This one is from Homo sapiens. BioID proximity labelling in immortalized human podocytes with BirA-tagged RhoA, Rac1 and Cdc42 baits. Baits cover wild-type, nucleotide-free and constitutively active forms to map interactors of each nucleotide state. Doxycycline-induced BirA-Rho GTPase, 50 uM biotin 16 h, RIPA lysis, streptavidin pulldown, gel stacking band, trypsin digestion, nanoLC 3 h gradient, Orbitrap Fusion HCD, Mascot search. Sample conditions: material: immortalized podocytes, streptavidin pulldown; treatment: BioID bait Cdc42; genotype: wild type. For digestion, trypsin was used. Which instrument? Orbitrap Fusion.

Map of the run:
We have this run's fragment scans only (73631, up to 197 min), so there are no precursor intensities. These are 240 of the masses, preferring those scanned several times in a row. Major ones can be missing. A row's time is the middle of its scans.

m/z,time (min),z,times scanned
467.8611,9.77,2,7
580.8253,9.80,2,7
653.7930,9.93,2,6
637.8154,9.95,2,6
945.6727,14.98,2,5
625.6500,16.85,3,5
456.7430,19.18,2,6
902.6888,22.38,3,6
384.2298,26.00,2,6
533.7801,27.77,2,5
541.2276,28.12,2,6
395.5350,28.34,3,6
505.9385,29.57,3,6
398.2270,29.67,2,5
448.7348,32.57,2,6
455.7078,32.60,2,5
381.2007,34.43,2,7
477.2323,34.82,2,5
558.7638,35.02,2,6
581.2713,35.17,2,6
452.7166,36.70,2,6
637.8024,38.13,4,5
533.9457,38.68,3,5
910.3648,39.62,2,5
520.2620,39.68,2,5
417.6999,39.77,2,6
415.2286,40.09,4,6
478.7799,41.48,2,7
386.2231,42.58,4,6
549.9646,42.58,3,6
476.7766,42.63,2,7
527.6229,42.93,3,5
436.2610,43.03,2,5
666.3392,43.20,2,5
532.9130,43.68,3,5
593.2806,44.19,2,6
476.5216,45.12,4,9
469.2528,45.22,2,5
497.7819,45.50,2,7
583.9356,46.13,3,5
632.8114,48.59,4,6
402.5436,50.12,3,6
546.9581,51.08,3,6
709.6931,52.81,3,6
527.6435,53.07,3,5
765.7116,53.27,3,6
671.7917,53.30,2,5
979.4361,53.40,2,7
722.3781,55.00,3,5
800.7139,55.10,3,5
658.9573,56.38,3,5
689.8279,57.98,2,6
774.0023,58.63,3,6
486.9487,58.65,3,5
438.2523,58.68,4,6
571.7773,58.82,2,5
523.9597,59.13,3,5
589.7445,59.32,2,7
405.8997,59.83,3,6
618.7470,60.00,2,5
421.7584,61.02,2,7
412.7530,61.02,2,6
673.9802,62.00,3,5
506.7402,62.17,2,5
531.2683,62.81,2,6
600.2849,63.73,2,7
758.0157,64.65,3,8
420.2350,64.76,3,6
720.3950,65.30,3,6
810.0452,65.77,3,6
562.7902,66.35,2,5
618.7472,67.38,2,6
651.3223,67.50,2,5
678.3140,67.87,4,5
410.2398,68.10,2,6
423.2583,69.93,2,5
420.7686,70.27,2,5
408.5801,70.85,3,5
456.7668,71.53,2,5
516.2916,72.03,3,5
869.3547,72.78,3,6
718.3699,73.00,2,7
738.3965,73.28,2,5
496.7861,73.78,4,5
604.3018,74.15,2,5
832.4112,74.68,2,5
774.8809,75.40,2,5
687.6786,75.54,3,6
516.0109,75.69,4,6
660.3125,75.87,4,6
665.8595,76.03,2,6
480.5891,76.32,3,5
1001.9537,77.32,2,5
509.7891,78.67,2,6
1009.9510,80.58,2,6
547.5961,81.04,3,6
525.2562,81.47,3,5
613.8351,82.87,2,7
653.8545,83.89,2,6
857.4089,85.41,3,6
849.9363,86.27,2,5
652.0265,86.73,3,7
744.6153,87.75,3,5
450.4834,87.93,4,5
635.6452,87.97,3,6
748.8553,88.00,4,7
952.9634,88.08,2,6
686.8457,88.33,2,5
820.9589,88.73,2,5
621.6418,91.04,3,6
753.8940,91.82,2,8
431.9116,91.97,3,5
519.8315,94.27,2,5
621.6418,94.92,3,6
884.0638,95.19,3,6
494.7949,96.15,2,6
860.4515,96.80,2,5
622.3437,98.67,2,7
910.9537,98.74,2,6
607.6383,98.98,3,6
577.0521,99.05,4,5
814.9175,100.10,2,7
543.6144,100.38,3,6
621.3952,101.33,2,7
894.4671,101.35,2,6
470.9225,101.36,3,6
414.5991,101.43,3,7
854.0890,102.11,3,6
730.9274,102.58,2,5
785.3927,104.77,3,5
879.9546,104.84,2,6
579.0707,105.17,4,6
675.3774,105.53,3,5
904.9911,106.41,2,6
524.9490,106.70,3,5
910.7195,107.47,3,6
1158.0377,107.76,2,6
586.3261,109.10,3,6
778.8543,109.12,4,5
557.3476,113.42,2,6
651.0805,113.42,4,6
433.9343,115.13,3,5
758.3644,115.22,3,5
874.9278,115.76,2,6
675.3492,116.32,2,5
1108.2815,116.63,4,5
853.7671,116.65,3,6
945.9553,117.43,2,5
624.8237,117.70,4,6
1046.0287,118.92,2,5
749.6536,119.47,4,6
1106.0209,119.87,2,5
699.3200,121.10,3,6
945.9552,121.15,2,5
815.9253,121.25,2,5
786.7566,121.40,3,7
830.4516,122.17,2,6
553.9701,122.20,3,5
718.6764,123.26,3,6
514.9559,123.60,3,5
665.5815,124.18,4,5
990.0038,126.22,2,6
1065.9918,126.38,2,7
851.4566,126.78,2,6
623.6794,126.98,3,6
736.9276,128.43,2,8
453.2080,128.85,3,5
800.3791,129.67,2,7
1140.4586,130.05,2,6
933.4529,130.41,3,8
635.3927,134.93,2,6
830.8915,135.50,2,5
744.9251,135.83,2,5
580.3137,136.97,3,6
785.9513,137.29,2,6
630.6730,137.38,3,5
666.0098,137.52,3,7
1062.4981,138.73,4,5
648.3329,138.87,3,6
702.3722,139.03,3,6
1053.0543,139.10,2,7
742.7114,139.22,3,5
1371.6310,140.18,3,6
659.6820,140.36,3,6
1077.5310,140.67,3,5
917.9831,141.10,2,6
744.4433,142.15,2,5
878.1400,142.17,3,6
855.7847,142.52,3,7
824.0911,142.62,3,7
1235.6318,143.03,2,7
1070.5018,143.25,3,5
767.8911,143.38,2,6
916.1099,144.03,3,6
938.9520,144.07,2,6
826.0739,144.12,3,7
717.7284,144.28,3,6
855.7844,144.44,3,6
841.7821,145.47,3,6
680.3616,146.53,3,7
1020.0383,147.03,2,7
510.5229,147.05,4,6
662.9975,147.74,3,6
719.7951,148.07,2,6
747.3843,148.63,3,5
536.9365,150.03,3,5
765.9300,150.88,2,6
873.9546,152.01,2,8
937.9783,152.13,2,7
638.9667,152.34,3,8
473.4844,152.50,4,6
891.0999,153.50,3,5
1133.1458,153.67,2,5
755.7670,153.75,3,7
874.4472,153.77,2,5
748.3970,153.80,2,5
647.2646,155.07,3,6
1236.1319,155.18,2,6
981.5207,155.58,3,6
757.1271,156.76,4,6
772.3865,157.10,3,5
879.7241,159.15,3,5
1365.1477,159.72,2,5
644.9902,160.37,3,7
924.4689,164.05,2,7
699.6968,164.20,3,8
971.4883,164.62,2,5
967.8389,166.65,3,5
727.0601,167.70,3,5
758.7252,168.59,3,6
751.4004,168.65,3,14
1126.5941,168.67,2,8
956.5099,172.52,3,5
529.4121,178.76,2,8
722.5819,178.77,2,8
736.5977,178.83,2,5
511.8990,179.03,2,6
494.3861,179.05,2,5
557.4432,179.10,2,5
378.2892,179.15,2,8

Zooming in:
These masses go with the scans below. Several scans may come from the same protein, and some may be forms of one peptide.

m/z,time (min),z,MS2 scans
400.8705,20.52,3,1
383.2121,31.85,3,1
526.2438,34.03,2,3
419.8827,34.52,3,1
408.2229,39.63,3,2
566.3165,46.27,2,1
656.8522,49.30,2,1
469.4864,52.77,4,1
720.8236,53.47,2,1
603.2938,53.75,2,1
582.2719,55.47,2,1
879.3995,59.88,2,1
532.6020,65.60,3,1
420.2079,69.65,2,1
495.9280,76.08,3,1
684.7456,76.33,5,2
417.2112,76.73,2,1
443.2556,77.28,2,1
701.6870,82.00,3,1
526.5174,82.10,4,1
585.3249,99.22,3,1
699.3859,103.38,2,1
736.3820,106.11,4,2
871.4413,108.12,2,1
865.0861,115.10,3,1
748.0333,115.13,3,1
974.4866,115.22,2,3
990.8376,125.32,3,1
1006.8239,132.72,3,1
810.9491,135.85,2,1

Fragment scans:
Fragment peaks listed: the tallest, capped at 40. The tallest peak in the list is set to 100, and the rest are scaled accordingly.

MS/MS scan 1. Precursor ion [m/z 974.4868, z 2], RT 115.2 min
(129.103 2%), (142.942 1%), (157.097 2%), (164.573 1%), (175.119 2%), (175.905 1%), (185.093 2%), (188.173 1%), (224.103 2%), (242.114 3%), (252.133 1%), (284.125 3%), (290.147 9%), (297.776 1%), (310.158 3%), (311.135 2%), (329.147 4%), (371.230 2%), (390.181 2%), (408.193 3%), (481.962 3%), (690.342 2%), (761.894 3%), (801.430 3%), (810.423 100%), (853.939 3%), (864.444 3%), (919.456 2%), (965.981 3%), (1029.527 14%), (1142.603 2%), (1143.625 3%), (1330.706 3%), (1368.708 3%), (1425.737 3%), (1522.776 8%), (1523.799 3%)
ID: SPGSPPGPELPIETALDDR (near certain)
From: Partitioning defective 3 homolog (PARD3, Q8TEW0)
Peak annotations:
mz,ion
175.119,y(1)
290.147,y(2)
690.342,y(6)
1029.527,y(9)
1142.603,y(10)
1368.708,y(12)
1425.737,y(13)
1522.776,y(14)
761.894,y(14)^2
810.423,y(15)^2
853.939,y(16)^2
185.093,b(2)
242.114,b(3)
329.147,b(4)
919.456,b(10)
224.103,b(3)-H2O
311.135,b(4)-H2O
408.193,b(5)-H2O
157.097,a(2)
965.981,prec-NH3^2
252.133,internal PPG
284.125,internal GPE

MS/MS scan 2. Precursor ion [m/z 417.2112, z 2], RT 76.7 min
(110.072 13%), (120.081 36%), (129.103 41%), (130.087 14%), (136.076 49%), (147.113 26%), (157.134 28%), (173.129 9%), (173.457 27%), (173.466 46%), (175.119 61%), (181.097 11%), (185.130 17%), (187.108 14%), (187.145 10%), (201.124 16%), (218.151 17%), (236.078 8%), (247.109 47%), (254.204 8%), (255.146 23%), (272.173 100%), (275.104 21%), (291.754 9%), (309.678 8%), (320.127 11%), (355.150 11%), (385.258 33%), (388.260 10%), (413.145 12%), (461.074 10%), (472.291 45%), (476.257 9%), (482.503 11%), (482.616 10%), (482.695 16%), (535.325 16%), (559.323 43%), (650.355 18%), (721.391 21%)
ID: [Gln->pyro-Glu]-QYSSLPR (near certain)
From: Partitioning defective 3 homolog (PARD3, Q8TEW0)
Peak annotations:
mz,ion
175.119,y(1)
272.173,y(2)
385.258,y(3)
472.291,y(4)
559.323,y(5)
275.104,b(2)
255.146,y(2)-NH3
247.109,a(2)
173.129,internal SL-CO
201.124,internal SL
136.076,imm. Y

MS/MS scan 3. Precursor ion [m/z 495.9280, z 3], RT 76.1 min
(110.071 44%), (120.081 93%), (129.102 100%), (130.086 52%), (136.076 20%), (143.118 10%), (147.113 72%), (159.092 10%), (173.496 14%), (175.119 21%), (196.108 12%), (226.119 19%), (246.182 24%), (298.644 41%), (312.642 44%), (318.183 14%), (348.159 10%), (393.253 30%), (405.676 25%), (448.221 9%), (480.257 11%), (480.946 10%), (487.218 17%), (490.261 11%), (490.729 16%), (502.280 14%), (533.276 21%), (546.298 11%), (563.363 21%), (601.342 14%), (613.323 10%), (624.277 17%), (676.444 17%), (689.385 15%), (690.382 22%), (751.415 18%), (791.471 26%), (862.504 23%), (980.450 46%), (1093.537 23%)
ID: [Formyl]-SKENHADLGIFVK (very likely)
From: Partitioning defective 3 homolog (PARD3, Q8TEW0)
Peak annotations:
mz,ion
147.113,y(1)
246.182,y(2)
393.253,y(3)
563.363,y(5)
676.444,y(6)
791.471,y(7)
862.504,y(8)
487.218,b(4)
624.277,b(5)
312.642,b(5)^2
348.159,b(6)^2
405.676,b(7)^2
980.450,b(9)
490.729,b(9)^2
1093.537,b(10)
129.102,y(1)-H2O
130.086,y(1)-NH3
613.323,y(11)-NH3^2
226.119,b(2)-H2O
490.261,prec-NH3^3
318.183,internal GIF
110.071,imm. H
120.081,imm. F

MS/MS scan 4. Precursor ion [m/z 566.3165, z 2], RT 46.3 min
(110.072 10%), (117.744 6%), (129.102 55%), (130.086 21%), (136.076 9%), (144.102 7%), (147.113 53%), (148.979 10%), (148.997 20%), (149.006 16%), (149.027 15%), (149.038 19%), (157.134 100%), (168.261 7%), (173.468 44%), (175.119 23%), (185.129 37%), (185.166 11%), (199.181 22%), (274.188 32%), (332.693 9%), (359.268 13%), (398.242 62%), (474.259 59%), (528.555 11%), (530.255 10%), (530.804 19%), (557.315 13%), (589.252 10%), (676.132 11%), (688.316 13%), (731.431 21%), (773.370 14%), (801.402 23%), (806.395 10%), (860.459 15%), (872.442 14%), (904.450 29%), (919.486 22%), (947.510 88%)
ID: ALSEEKDVLK (near certain)
From: Centrosomal protein of 55 kDa (CEP55, Q53EZ4)
Peak annotations:
mz,ion
147.113,y(1)
359.268,y(3)
731.431,y(6)
860.459,y(7)
947.510,y(8)
474.259,y(8)^2
530.804,y(9)^2
185.129,b(2)
530.255,b(5)
773.370,b(7)
872.442,b(8)
129.102,y(1)-H2O
130.086,y(1)-NH3
157.134,a(2)
557.315,prec-H2O^2

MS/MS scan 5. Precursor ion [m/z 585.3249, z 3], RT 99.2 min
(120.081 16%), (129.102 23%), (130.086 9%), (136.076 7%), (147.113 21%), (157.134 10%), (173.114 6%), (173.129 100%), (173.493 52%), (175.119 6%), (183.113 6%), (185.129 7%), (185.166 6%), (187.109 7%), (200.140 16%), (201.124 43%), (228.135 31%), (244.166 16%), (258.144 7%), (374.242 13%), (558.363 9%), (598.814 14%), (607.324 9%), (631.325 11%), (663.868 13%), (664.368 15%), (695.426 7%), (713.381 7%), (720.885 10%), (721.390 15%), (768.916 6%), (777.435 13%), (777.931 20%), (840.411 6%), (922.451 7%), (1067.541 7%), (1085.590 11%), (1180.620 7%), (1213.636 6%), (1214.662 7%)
ID: TVINIQDQFHAIVQK (near certain)
From: Ankyrin repeat domain-containing protein 26 (ANKRD26, Q9UPS8)
Peak annotations:
mz,ion
147.113,y(1)
374.242,y(3)
244.166,y(4)^2
558.363,y(5)
695.426,y(6)
1085.590,y(9)
1213.636,y(10)
607.324,y(10)^2
663.868,y(11)^2
720.885,y(12)^2
777.435,y(13)^2
201.124,b(2)
598.814,b(10)^2
129.102,y(1)-H2O
130.086,y(1)-NH3
258.144,y(2)-NH3
768.916,y(13)-NH3^2
183.113,b(2)-H2O
173.129,a(2)
157.134,internal AI-CO
185.129,internal AI
200.140,internal IN-CO
228.135,internal IN
120.081,imm. F
664.368,y(11)^2 13C
721.390,y(12)^2 13C
777.931,y(13)^2 13C

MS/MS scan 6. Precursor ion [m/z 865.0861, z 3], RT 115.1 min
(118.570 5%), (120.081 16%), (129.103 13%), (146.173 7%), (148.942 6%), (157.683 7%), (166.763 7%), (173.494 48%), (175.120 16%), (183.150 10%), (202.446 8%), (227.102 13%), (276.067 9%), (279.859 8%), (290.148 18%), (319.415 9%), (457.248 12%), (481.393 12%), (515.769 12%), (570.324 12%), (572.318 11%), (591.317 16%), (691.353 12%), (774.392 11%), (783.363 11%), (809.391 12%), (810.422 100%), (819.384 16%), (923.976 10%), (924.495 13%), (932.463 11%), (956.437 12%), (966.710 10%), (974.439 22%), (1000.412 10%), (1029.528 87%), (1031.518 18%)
Relative to scan 1, this peptide measures about 645.28 Da heavier. Shared peaks include that scan's y(1), y(2), y(9) and y(15)^2. Moved by the same mass: that scan's b(4) to 974.439 (b(9) here).
ID: C[Carboxymethyl]NELKSPGSPPGPELPIETALDDR (very likely)
From: Partitioning defective 3 homolog (PARD3, Q8TEW0)
Peak annotations:
mz,ion
175.120,y(1)
290.148,y(2)
819.384,y(7)
932.463,y(8)
1029.528,y(9)
810.422,y(15)^2
276.067,b(2)
974.439,b(9)
227.102,internal PE
591.317,internal PPGPEL

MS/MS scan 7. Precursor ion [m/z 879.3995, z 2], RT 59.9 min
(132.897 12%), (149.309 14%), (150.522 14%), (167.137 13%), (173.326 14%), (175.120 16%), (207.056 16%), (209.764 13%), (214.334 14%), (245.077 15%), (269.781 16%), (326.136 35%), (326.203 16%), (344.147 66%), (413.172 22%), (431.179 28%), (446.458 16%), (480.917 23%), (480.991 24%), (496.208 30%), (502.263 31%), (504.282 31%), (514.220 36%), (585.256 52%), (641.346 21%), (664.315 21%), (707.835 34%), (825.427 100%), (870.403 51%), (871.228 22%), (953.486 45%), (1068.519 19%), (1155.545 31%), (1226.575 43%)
ID: [Formyl]-ESVSTASDQPSHSLER (very likely)
From: Partitioning defective 3 homolog (PARD3, Q8TEW0)
Peak annotations:
mz,ion
175.120,y(1)
504.282,y(4)
641.346,y(5)
825.427,y(7)
953.486,y(8)
1068.519,y(9)
1155.545,y(10)
1226.575,y(11)
664.315,y(12)^2
707.835,y(13)^2
245.077,b(2)
344.147,b(3)
431.179,b(4)
326.136,b(3)-H2O
413.172,b(4)-H2O
514.220,b(5)-H2O
585.256,b(6)-H2O
870.403,prec-H2O^2

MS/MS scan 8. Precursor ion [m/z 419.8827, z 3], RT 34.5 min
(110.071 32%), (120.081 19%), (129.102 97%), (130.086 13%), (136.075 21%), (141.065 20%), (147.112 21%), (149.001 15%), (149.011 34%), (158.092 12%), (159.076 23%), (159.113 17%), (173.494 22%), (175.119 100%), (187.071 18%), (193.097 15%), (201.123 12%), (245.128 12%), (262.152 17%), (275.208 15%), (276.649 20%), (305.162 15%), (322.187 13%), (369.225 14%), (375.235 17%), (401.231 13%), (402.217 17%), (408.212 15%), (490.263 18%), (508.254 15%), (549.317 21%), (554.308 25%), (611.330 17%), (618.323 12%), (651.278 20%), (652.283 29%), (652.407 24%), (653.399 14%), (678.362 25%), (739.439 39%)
ID: GGKAEHENLFR (near certain)
From: Partitioning defective 3 homolog (PARD3, Q8TEW0)
Peak annotations:
mz,ion
175.119,y(1)
322.187,y(2)
549.317,y(4)
678.362,y(5)
408.212,y(6)^2
508.254,y(8)^2
158.092,y(1)-NH3
305.162,y(2)-NH3
110.071,imm. H
120.081,imm. F

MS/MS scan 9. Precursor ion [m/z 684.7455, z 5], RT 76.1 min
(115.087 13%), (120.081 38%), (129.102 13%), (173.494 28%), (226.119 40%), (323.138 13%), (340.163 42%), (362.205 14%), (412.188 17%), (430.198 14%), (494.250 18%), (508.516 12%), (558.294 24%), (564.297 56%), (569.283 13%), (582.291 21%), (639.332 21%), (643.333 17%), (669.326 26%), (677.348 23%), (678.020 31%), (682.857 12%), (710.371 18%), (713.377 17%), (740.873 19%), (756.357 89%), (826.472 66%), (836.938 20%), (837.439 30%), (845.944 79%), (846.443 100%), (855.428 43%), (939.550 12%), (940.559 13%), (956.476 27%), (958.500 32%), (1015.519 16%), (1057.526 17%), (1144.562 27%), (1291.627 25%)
ID: LPHSAHPSGKPPSAPASAPQNVFSTTVSSGYNTK (very likely)
From: Partitioning defective 3 homolog (PARD3, Q8TEW0)
Peak annotations:
mz,ion
362.205,y(3)
582.291,y(5)
669.326,y(6)
756.357,y(7)
855.428,y(8)
956.476,y(9)
1057.526,y(10)
1144.562,y(11)
1291.627,y(12)
643.333,b(6)
682.857,b(14)^2
845.944,b(18)^2
564.297,b(18)^3
958.500,b(20)^2
639.332,b(20)^3
1015.519,b(21)^2
677.348,b(21)^3
710.371,b(22)^3
129.102,y(1)-H2O
836.938,b(18)-H2O^2
837.439,b(18)-NH3^2
226.119,internal PQ
340.163,internal PQN
120.081,imm. F
846.443,b(18)^2 13C

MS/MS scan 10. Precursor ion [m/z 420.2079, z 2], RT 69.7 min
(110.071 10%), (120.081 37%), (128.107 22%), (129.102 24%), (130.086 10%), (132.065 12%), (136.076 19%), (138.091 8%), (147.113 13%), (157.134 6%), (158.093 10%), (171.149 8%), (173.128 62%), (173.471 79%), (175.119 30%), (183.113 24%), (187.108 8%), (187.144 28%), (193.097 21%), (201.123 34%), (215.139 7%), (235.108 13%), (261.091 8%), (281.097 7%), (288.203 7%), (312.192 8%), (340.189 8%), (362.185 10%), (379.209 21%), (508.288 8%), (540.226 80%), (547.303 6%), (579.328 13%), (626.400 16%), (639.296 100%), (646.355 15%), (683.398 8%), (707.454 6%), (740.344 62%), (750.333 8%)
ID: VTVC[Carboxymethyl]FGR (near certain)
From: Partitioning defective 3 homolog (PARD3, Q8TEW0) (or a close relative)
Peak annotations:
mz,ion
175.119,y(1)
379.209,y(3)
540.226,y(4)
639.296,y(5)
740.344,y(6)
201.123,b(2)
158.093,y(1)-NH3
362.185,y(3)-NH3
183.113,b(2)-H2O
173.128,a(2)
261.091,internal VC[Carboxymethyl]
120.081,imm. F

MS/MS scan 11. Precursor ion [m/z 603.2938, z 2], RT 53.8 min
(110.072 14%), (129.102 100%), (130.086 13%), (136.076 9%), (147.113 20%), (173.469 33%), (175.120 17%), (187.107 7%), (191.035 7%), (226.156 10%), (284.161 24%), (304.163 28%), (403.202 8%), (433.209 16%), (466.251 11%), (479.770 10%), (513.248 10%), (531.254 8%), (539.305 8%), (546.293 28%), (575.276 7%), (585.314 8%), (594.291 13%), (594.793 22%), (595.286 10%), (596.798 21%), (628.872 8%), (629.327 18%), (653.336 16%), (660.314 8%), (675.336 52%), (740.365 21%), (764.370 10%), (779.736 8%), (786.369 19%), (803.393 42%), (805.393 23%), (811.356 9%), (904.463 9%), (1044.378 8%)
ID: [Gln->pyro-Glu]-QYKQEIEER (near certain)
From: Ankyrin repeat domain-containing protein 26 (ANKRD26, Q9UPS8)
Peak annotations:
mz,ion
175.120,y(1)
304.163,y(2)
433.209,y(3)
546.293,y(4)
675.336,y(5)
803.393,y(6)
466.251,y(7)^2
403.202,b(3)
531.254,b(4)
660.314,b(5)
786.369,y(6)-NH3
513.248,b(4)-H2O
594.291,prec-H2O^2
594.793,prec-NH3^2
136.076,imm. Y

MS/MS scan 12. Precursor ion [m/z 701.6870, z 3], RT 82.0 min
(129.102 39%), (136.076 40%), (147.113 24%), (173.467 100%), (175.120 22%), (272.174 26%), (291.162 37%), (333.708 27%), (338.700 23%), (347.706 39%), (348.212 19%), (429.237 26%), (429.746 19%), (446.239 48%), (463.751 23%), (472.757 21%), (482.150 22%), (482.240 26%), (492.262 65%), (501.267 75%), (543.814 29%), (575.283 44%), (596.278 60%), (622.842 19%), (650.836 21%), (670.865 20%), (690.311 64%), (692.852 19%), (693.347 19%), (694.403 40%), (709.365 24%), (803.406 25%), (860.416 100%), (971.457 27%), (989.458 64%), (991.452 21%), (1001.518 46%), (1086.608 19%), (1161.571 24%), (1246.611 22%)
ID: RISHSLYSGIEGLDESPSR (near certain)
From: Partitioning defective 3 homolog (PARD3, Q8TEW0)
Peak annotations:
mz,ion
175.120,y(1)
446.239,y(4)
575.283,y(5)
690.311,y(6)
860.416,y(8)
989.458,y(9)
1246.611,y(12)
291.162,b(5)^2
694.403,b(6)
347.706,b(6)^2
429.237,b(7)^2
472.757,b(8)^2
1001.518,b(9)
501.267,b(9)^2
650.836,b(12)^2
971.457,y(9)-H2O
338.700,b(6)-H2O^2
463.751,b(8)-H2O^2
492.262,b(9)-H2O^2
136.076,imm. Y

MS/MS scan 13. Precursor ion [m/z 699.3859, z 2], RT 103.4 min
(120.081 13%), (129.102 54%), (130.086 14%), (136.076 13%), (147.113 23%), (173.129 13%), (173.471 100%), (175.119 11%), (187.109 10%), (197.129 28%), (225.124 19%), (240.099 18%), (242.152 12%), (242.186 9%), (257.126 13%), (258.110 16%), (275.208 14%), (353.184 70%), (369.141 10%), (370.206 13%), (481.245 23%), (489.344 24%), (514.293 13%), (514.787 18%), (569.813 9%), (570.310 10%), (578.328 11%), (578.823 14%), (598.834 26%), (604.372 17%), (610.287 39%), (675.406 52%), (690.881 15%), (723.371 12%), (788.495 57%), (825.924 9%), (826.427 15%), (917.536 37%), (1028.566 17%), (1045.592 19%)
ID: [Gln->pyro-Glu]-QLQQELADTLKK (near certain)
From: Ankyrin repeat domain-containing protein 26 (ANKRD26, Q9UPS8)
Peak annotations:
mz,ion
147.113,y(1)
275.208,y(2)
489.344,y(4)
604.372,y(5)
675.406,y(6)
788.495,y(7)
917.536,y(8)
1045.592,y(9)
225.124,b(2)
353.184,b(3)
481.245,b(4)
610.287,b(5)
723.371,b(6)
129.102,y(1)-H2O
130.086,y(1)-NH3
1028.566,y(9)-NH3
514.293,y(9)-H2O^2
514.787,y(9)-NH3^2
578.328,y(10)-H2O^2
578.823,y(10)-NH3^2
197.129,a(2)
690.881,prec-NH3^2
240.099,internal QE-H2O
242.152,internal LQ
242.186,internal LK
257.126,internal QQ
258.110,internal QE

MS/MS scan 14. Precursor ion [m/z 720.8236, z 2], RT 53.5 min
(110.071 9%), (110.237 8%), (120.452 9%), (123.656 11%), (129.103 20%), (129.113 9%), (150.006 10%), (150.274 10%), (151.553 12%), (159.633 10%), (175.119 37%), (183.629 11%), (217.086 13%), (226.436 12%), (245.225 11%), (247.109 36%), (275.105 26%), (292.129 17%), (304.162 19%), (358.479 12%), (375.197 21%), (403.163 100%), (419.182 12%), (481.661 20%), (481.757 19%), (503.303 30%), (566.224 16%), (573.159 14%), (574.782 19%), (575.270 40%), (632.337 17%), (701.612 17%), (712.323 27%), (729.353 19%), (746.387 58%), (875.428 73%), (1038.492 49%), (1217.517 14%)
ID: [Gln->pyro-Glu]-QYQYENEKAER (near certain)
From: Ankyrin repeat domain-containing protein 26 (ANKRD26, Q9UPS8)
Peak annotations:
mz,ion
175.119,y(1)
304.162,y(2)
375.197,y(3)
503.303,y(4)
632.337,y(5)
746.387,y(6)
875.428,y(7)
1038.492,y(8)
275.105,b(2)
403.163,b(3)
566.224,b(4)
729.353,y(6)-NH3
574.782,y(9)-H2O^2
575.270,y(9)-NH3^2
247.109,a(2)
712.323,prec-NH3^2
292.129,internal YQ
129.113,imm. R

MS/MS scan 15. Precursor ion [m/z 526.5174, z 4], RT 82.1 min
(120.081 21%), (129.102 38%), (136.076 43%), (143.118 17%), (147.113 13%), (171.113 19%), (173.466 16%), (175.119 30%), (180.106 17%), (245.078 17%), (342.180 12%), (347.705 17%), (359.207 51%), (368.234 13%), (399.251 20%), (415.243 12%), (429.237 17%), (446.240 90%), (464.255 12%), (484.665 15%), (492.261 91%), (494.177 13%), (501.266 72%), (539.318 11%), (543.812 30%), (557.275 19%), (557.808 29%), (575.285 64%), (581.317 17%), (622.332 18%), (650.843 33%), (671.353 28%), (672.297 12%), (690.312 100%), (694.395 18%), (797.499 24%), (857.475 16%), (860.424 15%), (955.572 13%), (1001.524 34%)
The same neutral mass as scan 12, at another charge and at about the same time. Shared peaks include scan 12's b(9), b(9)^2, b(12)^2, y(1), y(4), y(5), y(6) and y(8).
ID: RISHSLYSGIEGLDESPSR (near certain)
From: Partitioning defective 3 homolog (PARD3, Q8TEW0)
Peak annotations:
mz,ion
175.119,y(1)
359.207,y(3)
180.106,y(3)^2
446.240,y(4)
575.285,y(5)
690.312,y(6)
860.424,y(8)
581.317,b(5)
694.395,b(6)
347.705,b(6)^2
857.475,b(7)
429.237,b(7)^2
1001.524,b(9)
501.266,b(9)^2
557.808,b(10)^2
622.332,b(11)^2
650.843,b(12)^2
342.180,y(3)-NH3
557.275,y(5)-H2O
672.297,y(6)-H2O
492.261,b(9)-H2O^2
143.118,internal GI-CO
171.113,internal GI
245.078,internal DE
136.076,imm. Y

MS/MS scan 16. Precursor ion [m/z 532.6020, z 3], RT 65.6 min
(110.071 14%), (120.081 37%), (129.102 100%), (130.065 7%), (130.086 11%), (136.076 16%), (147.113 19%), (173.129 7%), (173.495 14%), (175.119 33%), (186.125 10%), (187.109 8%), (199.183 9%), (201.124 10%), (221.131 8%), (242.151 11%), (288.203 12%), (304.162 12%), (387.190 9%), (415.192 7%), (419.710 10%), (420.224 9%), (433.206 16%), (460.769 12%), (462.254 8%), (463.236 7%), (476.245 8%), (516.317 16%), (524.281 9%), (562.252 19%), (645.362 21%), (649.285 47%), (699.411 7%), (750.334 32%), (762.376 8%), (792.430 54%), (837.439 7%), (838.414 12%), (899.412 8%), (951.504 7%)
ID: IKIQESFTSEEER (near certain)
From: Partitioning defective 3 homolog (PARD3, Q8TEW0)
Peak annotations:
mz,ion
175.119,y(1)
304.162,y(2)
433.206,y(3)
562.252,y(4)
649.285,y(5)
750.334,y(6)
699.411,b(6)
415.192,y(3)-H2O
120.081,imm. F

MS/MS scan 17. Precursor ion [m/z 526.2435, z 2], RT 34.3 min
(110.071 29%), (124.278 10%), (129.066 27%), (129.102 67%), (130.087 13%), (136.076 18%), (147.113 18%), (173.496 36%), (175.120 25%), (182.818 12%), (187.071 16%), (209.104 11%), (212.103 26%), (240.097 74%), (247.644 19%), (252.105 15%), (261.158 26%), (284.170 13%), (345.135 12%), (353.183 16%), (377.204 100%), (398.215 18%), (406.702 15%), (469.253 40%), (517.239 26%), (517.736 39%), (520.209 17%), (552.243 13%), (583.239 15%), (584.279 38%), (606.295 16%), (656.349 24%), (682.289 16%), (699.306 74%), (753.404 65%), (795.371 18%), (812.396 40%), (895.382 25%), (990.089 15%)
ID: [Gln->pyro-Glu]-QQLDDAHNK (near certain)
From: Ankyrin repeat domain-containing protein 26 (ANKRD26, Q9UPS8)
Peak annotations:
mz,ion
147.113,y(1)
261.158,y(2)
398.215,y(3)
469.253,y(4)
584.279,y(5)
699.306,y(6)
812.396,y(7)
406.702,y(7)^2
240.097,b(2)
353.183,b(3)
583.239,b(5)
129.102,y(1)-H2O
130.087,y(1)-NH3
682.289,y(6)-NH3
795.371,y(7)-NH3
212.103,a(2)
517.239,prec-H2O^2
517.736,prec-NH3^2
187.071,internal DA
209.104,internal AH
110.071,imm. H

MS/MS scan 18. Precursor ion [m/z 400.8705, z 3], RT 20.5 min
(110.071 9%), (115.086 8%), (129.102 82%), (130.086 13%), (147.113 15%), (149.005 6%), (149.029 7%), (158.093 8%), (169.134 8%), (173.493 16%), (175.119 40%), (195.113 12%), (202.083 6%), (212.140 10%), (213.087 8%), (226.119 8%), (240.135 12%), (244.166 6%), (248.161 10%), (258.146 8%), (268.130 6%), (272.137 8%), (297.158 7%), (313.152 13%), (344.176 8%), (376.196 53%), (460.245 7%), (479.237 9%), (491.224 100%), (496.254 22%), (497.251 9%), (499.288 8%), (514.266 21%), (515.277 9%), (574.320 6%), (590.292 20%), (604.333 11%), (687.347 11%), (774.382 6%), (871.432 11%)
ID: NSKPSPVDSNR (near certain)
From: Partitioning defective 3 homolog (PARD3, Q8TEW0)
Peak annotations:
mz,ion
175.119,y(1)
376.196,y(3)
491.224,y(4)
590.292,y(5)
687.347,y(6)
344.176,y(6)^2
774.382,y(7)
871.432,y(8)
202.083,b(2)
514.266,b(5)
158.093,y(1)-NH3
272.137,y(2)-NH3
313.152,b(3)-NH3
496.254,b(5)-H2O
297.158,b(6)-H2O^2

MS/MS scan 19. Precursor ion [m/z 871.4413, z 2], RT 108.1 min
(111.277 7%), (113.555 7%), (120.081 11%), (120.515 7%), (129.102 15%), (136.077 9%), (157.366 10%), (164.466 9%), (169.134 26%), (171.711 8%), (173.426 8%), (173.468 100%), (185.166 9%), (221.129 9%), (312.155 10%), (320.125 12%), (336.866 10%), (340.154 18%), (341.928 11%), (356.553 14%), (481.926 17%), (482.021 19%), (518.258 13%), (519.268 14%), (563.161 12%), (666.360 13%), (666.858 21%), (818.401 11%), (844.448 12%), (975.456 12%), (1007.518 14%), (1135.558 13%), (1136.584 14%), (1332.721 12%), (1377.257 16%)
ID: [Gln->pyro-Glu]-QEVAPVQYNIVEQNK (very likely)
From: Roundabout homolog 1 (ROBO1, Q9Y6N7)
Peak annotations:
mz,ion
518.258,y(4)
844.448,y(7)
1007.518,y(8)
1135.558,y(9)
666.360,y(11)^2
340.154,b(3)
129.102,y(1)-H2O
312.155,a(3)
136.077,imm. Y
666.858,y(11)^2 13C

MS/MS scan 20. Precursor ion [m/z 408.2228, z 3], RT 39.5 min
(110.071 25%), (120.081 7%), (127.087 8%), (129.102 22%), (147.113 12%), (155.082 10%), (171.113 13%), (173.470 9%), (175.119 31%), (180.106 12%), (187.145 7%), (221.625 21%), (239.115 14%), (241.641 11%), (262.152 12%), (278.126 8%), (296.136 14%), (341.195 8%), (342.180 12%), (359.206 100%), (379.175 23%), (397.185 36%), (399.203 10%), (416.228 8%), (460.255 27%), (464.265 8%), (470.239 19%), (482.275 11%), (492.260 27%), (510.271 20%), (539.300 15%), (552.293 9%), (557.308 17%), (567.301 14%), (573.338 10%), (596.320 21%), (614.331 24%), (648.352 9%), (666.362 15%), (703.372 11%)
ID: SAHTLVGPTPSR (near certain)
From: Isoform 3 of Treacle protein (TCOF1, Q13428-3)
Peak annotations:
mz,ion
175.119,y(1)
262.152,y(2)
359.206,y(3)
180.106,y(3)^2
460.255,y(4)
557.308,y(5)
614.331,y(6)
464.265,y(9)^2
296.136,b(3)
397.185,b(4)
510.271,b(5)
666.362,b(7)
341.195,y(3)-H2O
342.180,y(3)-NH3
221.625,y(4)-H2O^2
539.300,y(5)-H2O
596.320,y(6)-H2O
278.126,b(3)-H2O
379.175,b(4)-H2O
492.260,b(5)-H2O
648.352,b(7)-H2O
482.275,a(5)
127.087,internal GP-CO
155.082,internal GP
239.115,internal HT
110.071,imm. H

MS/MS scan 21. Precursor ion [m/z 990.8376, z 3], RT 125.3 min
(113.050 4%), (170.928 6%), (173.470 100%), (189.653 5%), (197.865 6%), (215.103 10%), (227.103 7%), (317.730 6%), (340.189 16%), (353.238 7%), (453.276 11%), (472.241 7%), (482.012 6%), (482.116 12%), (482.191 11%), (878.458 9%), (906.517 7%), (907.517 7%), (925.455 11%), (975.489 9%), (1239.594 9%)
ID: [Formyl]-TPIIWFHVVPAANKEQYEQLSQSEK (toss-up)
From: Partitioning defective 3 homolog (PARD3, Q8TEW0), if the peptide is right
Peak annotations:
mz,ion
1239.594,y(10)
925.455,y(16)^2
227.103,b(2)
340.189,b(3)
453.276,b(4)

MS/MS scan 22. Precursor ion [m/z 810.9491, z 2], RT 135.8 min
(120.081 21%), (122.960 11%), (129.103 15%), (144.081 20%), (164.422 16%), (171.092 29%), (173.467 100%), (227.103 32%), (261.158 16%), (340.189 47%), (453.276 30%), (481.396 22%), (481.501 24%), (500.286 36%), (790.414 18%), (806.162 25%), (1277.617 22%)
ID: [Formyl]-TPIIWFHVVPAANK (toss-up)
From: Partitioning defective 3 homolog (PARD3, Q8TEW0), if the peptide is right
Peak annotations:
mz,ion
261.158,y(2)
500.286,y(5)
227.103,b(2)
340.189,b(3)
453.276,b(4)
129.103,y(1)-H2O
120.081,imm. F

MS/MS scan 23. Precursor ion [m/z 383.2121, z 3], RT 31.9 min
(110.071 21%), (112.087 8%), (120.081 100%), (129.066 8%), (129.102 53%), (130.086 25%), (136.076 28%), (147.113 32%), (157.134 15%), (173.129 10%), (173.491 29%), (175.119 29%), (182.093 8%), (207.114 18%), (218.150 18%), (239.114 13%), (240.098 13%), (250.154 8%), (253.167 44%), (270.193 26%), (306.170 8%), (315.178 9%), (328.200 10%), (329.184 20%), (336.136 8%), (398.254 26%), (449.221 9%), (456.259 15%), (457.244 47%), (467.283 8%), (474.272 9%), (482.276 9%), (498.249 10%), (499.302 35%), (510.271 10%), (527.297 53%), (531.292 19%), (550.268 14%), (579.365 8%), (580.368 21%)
ID: LRQEFQQAK (near certain)
From: Partitioning defective 3 homolog (PARD3, Q8TEW0)
Peak annotations:
mz,ion
147.113,y(1)
218.150,y(2)
474.272,y(4)
270.193,b(2)
398.254,b(3)
527.297,b(4)
129.102,y(1)-H2O
130.086,y(1)-NH3
328.200,y(3)-H2O
329.184,y(3)-NH3
456.259,y(4)-H2O
457.244,y(4)-NH3
253.167,b(2)-NH3
510.271,b(4)-NH3
499.302,a(4)
112.087,imm. R-NH3
120.081,imm. F

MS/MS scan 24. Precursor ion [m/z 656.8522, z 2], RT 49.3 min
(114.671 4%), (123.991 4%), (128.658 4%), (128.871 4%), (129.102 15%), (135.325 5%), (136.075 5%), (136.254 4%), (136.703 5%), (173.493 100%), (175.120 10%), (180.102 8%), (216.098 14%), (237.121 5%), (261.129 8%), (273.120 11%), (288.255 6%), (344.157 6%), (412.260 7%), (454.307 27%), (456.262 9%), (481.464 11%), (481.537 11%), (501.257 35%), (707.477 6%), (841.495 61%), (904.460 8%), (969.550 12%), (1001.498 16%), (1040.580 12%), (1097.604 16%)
ID: SQGAQPQQVTLR (very likely)
From: Isoform PML-5 of Protein PML (PML, P29590-2)
Peak annotations:
mz,ion
175.120,y(1)
841.495,y(7)
969.550,y(8)
1040.580,y(9)
1097.604,y(10)
216.098,b(2)
273.120,b(3)
344.157,b(4)

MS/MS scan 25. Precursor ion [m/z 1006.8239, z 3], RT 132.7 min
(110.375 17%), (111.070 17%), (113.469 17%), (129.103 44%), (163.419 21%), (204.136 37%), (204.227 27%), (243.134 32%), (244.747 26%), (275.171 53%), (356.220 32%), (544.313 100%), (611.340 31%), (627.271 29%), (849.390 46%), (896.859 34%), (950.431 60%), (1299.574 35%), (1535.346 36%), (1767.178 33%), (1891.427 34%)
ID: ELLAKPIGPDDAIDALSSDFTC[Carboxymethyl]GSPTAAGK (very likely)
From: Isoform 5 of Calpastatin (CAST, P20810-5) (or a close relative)
Peak annotations:
mz,ion
204.136,y(2)
275.171,y(3)
544.313,y(6)
849.390,y(9)
950.431,y(10)
1299.574,y(13)
243.134,b(2)
356.220,b(3)
129.103,y(1)-H2O
627.271,internal PDDAID

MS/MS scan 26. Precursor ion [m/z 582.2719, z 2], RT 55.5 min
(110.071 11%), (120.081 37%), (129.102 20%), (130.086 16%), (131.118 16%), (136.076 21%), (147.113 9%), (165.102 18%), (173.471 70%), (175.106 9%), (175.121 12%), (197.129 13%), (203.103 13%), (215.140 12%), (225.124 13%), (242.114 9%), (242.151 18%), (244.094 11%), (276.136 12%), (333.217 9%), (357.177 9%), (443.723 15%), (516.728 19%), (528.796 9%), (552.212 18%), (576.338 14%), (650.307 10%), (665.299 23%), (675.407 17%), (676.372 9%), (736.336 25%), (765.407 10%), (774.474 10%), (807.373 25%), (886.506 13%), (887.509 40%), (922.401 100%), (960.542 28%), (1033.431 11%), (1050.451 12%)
ID: IQDAALSC[Carboxymethyl]ER (near certain)
From: Ankyrin repeat domain-containing protein 26 (ANKRD26, Q9UPS8)
Peak annotations:
mz,ion
175.121,y(1)
552.212,y(4)
665.299,y(5)
736.336,y(6)
807.373,y(7)
922.401,y(8)
1050.451,y(9)
242.151,b(2)
357.177,b(3)
1033.431,y(9)-NH3
516.728,y(9)-H2O^2
225.124,b(2)-NH3

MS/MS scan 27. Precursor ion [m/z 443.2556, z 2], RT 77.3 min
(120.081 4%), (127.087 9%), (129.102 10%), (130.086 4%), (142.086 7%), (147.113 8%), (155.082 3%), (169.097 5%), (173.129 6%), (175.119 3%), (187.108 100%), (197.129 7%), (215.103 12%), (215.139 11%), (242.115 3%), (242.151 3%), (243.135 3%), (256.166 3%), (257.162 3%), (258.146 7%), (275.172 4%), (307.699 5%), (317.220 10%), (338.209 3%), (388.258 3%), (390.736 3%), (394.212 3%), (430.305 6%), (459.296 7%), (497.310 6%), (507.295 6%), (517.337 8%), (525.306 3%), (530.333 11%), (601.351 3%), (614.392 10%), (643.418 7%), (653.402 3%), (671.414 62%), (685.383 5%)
ID: DVGPSLGLK (near certain)
From: Partitioning defective 3 homolog (PARD3, Q8TEW0)
Peak annotations:
mz,ion
147.113,y(1)
317.220,y(3)
430.305,y(4)
517.337,y(5)
614.392,y(6)
307.699,y(6)^2
671.414,y(7)
215.103,b(2)
129.102,y(1)-H2O
130.086,y(1)-NH3
653.402,y(7)-H2O
187.108,a(2)
127.087,internal GP-CO
155.082,internal GP
242.115,internal GPS
258.146,internal SLG

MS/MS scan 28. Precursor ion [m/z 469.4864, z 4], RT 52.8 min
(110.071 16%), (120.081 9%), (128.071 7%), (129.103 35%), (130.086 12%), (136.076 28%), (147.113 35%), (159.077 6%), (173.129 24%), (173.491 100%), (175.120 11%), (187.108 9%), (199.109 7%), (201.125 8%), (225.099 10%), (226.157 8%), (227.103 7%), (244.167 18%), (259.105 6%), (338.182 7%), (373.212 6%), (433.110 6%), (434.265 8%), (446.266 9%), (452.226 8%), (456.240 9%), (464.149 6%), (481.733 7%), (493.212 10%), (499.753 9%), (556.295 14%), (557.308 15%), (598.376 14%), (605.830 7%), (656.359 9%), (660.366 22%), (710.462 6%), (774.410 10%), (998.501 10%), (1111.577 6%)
ID: ASGNYATVISHNPETK[Carboxymethyl]K (likely)
From: Large ribosomal subunit protein uL2 (RPL8, P62917), if the peptide is right
Peak annotations:
mz,ion
147.113,y(1)
434.265,y(3)
660.366,y(5)
774.410,y(6)
456.240,y(7)^2
998.501,y(8)
499.753,y(8)^2
1111.577,y(9)
556.295,y(9)^2
605.830,y(10)^2
656.359,y(11)^2
159.077,b(2)
493.212,b(5)
129.103,y(1)-H2O
130.086,y(1)-NH3
259.105,internal SGN
110.071,imm. H
136.076,imm. Y

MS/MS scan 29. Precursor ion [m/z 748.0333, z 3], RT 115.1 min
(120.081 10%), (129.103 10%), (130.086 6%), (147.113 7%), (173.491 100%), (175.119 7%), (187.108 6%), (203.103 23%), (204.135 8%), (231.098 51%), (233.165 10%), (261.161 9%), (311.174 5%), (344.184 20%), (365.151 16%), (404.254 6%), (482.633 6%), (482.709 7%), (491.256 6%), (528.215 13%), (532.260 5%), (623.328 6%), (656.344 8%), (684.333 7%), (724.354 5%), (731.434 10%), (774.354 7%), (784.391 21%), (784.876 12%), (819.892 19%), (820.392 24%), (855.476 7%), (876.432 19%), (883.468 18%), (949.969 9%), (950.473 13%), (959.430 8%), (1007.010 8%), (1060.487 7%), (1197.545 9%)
ID: TELFIAAEGIHTGQFVYC[Carboxymethyl]GK (near certain)
From: Large ribosomal subunit protein uL2 (RPL8, P62917)
Peak annotations:
mz,ion
147.113,y(1)
204.135,y(2)
365.151,y(3)
528.215,y(4)
774.354,y(6)
959.430,y(8)
1060.487,y(9)
1197.545,y(10)
684.333,y(12)^2
819.892,y(15)^2
876.432,y(16)^2
949.969,y(17)^2
231.098,b(2)
344.184,b(3)
491.256,b(4)
129.103,y(1)-H2O
130.086,y(1)-NH3
187.108,y(2)-NH3
203.103,a(2)
233.165,internal LF-CO
261.161,internal LF
120.081,imm. F
820.392,y(15)^2 13C
950.473,y(17)^2 13C

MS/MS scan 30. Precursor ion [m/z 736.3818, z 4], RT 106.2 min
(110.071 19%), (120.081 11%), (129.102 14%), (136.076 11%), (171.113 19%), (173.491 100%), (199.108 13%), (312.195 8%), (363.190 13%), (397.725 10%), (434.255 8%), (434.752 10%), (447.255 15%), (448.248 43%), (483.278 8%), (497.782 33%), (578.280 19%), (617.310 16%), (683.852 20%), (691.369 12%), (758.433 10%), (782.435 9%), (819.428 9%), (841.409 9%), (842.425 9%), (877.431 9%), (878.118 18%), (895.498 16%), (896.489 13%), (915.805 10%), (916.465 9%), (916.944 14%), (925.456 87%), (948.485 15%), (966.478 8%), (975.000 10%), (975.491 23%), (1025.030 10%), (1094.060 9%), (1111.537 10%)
ID: TPIIWFHVVPAANKEQYEQLSQSEK (near certain)
From: Partitioning defective 3 homolog (PARD3, Q8TEW0)
Peak annotations:
mz,ion
363.190,y(3)
578.280,y(5)
691.369,y(6)
819.428,y(7)
948.485,y(8)
1111.537,y(9)
841.409,y(14)^2
925.456,y(16)^2
617.310,y(16)^3
975.000,y(17)^2
199.108,b(2)
312.195,b(3)
758.433,b(6)
895.498,b(7)
448.248,b(7)^2
497.782,b(8)^2
129.102,y(1)-H2O
916.465,y(16)-H2O^2
916.944,y(16)-NH3^2
966.478,y(17)-NH3^2
171.113,a(2)
483.278,internal FHVV
110.071,imm. H
120.081,imm. F
136.076,imm. Y

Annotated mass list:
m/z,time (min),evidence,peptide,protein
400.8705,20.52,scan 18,NSKPSPVDSNR,PARD3
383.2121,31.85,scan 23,LRQEFQQAK,PARD3
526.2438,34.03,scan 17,[Gln->pyro-Glu]-QQLDDAHNK,ANKRD26
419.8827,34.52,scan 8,GGKAEHENLFR,PARD3
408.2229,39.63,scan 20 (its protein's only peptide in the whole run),SAHTLVGPTPSR,TCOF1 (rests on one peptide)
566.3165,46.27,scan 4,ALSEEKDVLK,CEP55
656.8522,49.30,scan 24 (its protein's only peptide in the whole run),SQGAQPQQVTLR,PML (rests on one peptide)
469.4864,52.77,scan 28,ASGNYATVISHNPETK[Carboxymethyl]K (uncertain),"RPL8, if the peptide is right"
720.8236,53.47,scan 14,[Gln->pyro-Glu]-QYQYENEKAER,ANKRD26
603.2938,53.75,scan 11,[Gln->pyro-Glu]-QYKQEIEER,ANKRD26
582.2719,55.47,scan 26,IQDAALSC[Carboxymethyl]ER,ANKRD26
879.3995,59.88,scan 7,[Formyl]-ESVSTASDQPSHSLER,PARD3
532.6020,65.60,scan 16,IKIQESFTSEEER,PARD3
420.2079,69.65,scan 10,VTVC[Carboxymethyl]FGR,PARD3 (or a close relative)
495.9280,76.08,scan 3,[Formyl]-SKENHADLGIFVK,PARD3
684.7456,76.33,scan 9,LPHSAHPSGKPPSAPASAPQNVFSTTVSSGYNTK,PARD3
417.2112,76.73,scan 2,[Gln->pyro-Glu]-QYSSLPR,PARD3
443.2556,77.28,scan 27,DVGPSLGLK,PARD3
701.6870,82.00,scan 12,RISHSLYSGIEGLDESPSR,PARD3
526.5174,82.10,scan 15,RISHSLYSGIEGLDESPSR,PARD3
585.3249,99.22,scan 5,TVINIQDQFHAIVQK,ANKRD26
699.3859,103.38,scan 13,[Gln->pyro-Glu]-QLQQELADTLKK,ANKRD26
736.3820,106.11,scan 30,TPIIWFHVVPAANKEQYEQLSQSEK,PARD3
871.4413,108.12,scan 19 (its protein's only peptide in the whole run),[Gln->pyro-Glu]-QEVAPVQYNIVEQNK,ROBO1 (rests on one peptide)
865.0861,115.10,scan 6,C[Carboxymethyl]NELKSPGSPPGPELPIETALDDR,PARD3
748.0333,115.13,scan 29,TELFIAAEGIHTGQFVYC[Carboxymethyl]GK,RPL8
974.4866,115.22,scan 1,SPGSPPGPELPIETALDDR,PARD3
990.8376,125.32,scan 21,[Formyl]-TPIIWFHVVPAANKEQYEQLSQSEK (only a guess),"PARD3, if the peptide is right"
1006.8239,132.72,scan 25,ELLAKPIGPDDAIDALSSDFTC[Carboxymethyl]GSPTAAGK,CAST (or a close relative)
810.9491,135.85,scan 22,[Formyl]-TPIIWFHVVPAANK (only a guess),"PARD3, if the peptide is right"

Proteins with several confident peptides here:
- Scans 1, 2, 3, 6, 7, 8, 9, 10, 12, 15, 16, 18, 23, 27 and 30: 14 peptides of Partitioning defective 3 homolog (PARD3, Q8TEW0). These scans cover residues 3-9, 309-319, 350-374, 421-454, 610-622, 687-710, 713-731, 877-885, 961-976, 1041-1053, 1135-1145, 1157-1165 and 1220-1226 of its 1356 residues. 1 of the peptides could also come from a close relative. Scans 21 and 22 may belong here too.
- Scans 5, 11, 13, 14, 17 and 26: 6 peptides of Ankyrin repeat domain-containing protein 26 (ANKRD26, Q9UPS8). These scans cover residues 728-737, 1148-1156, 1163-1177, 1207-1217, 1223-1234 and 1477-1485 of its 1710 residues.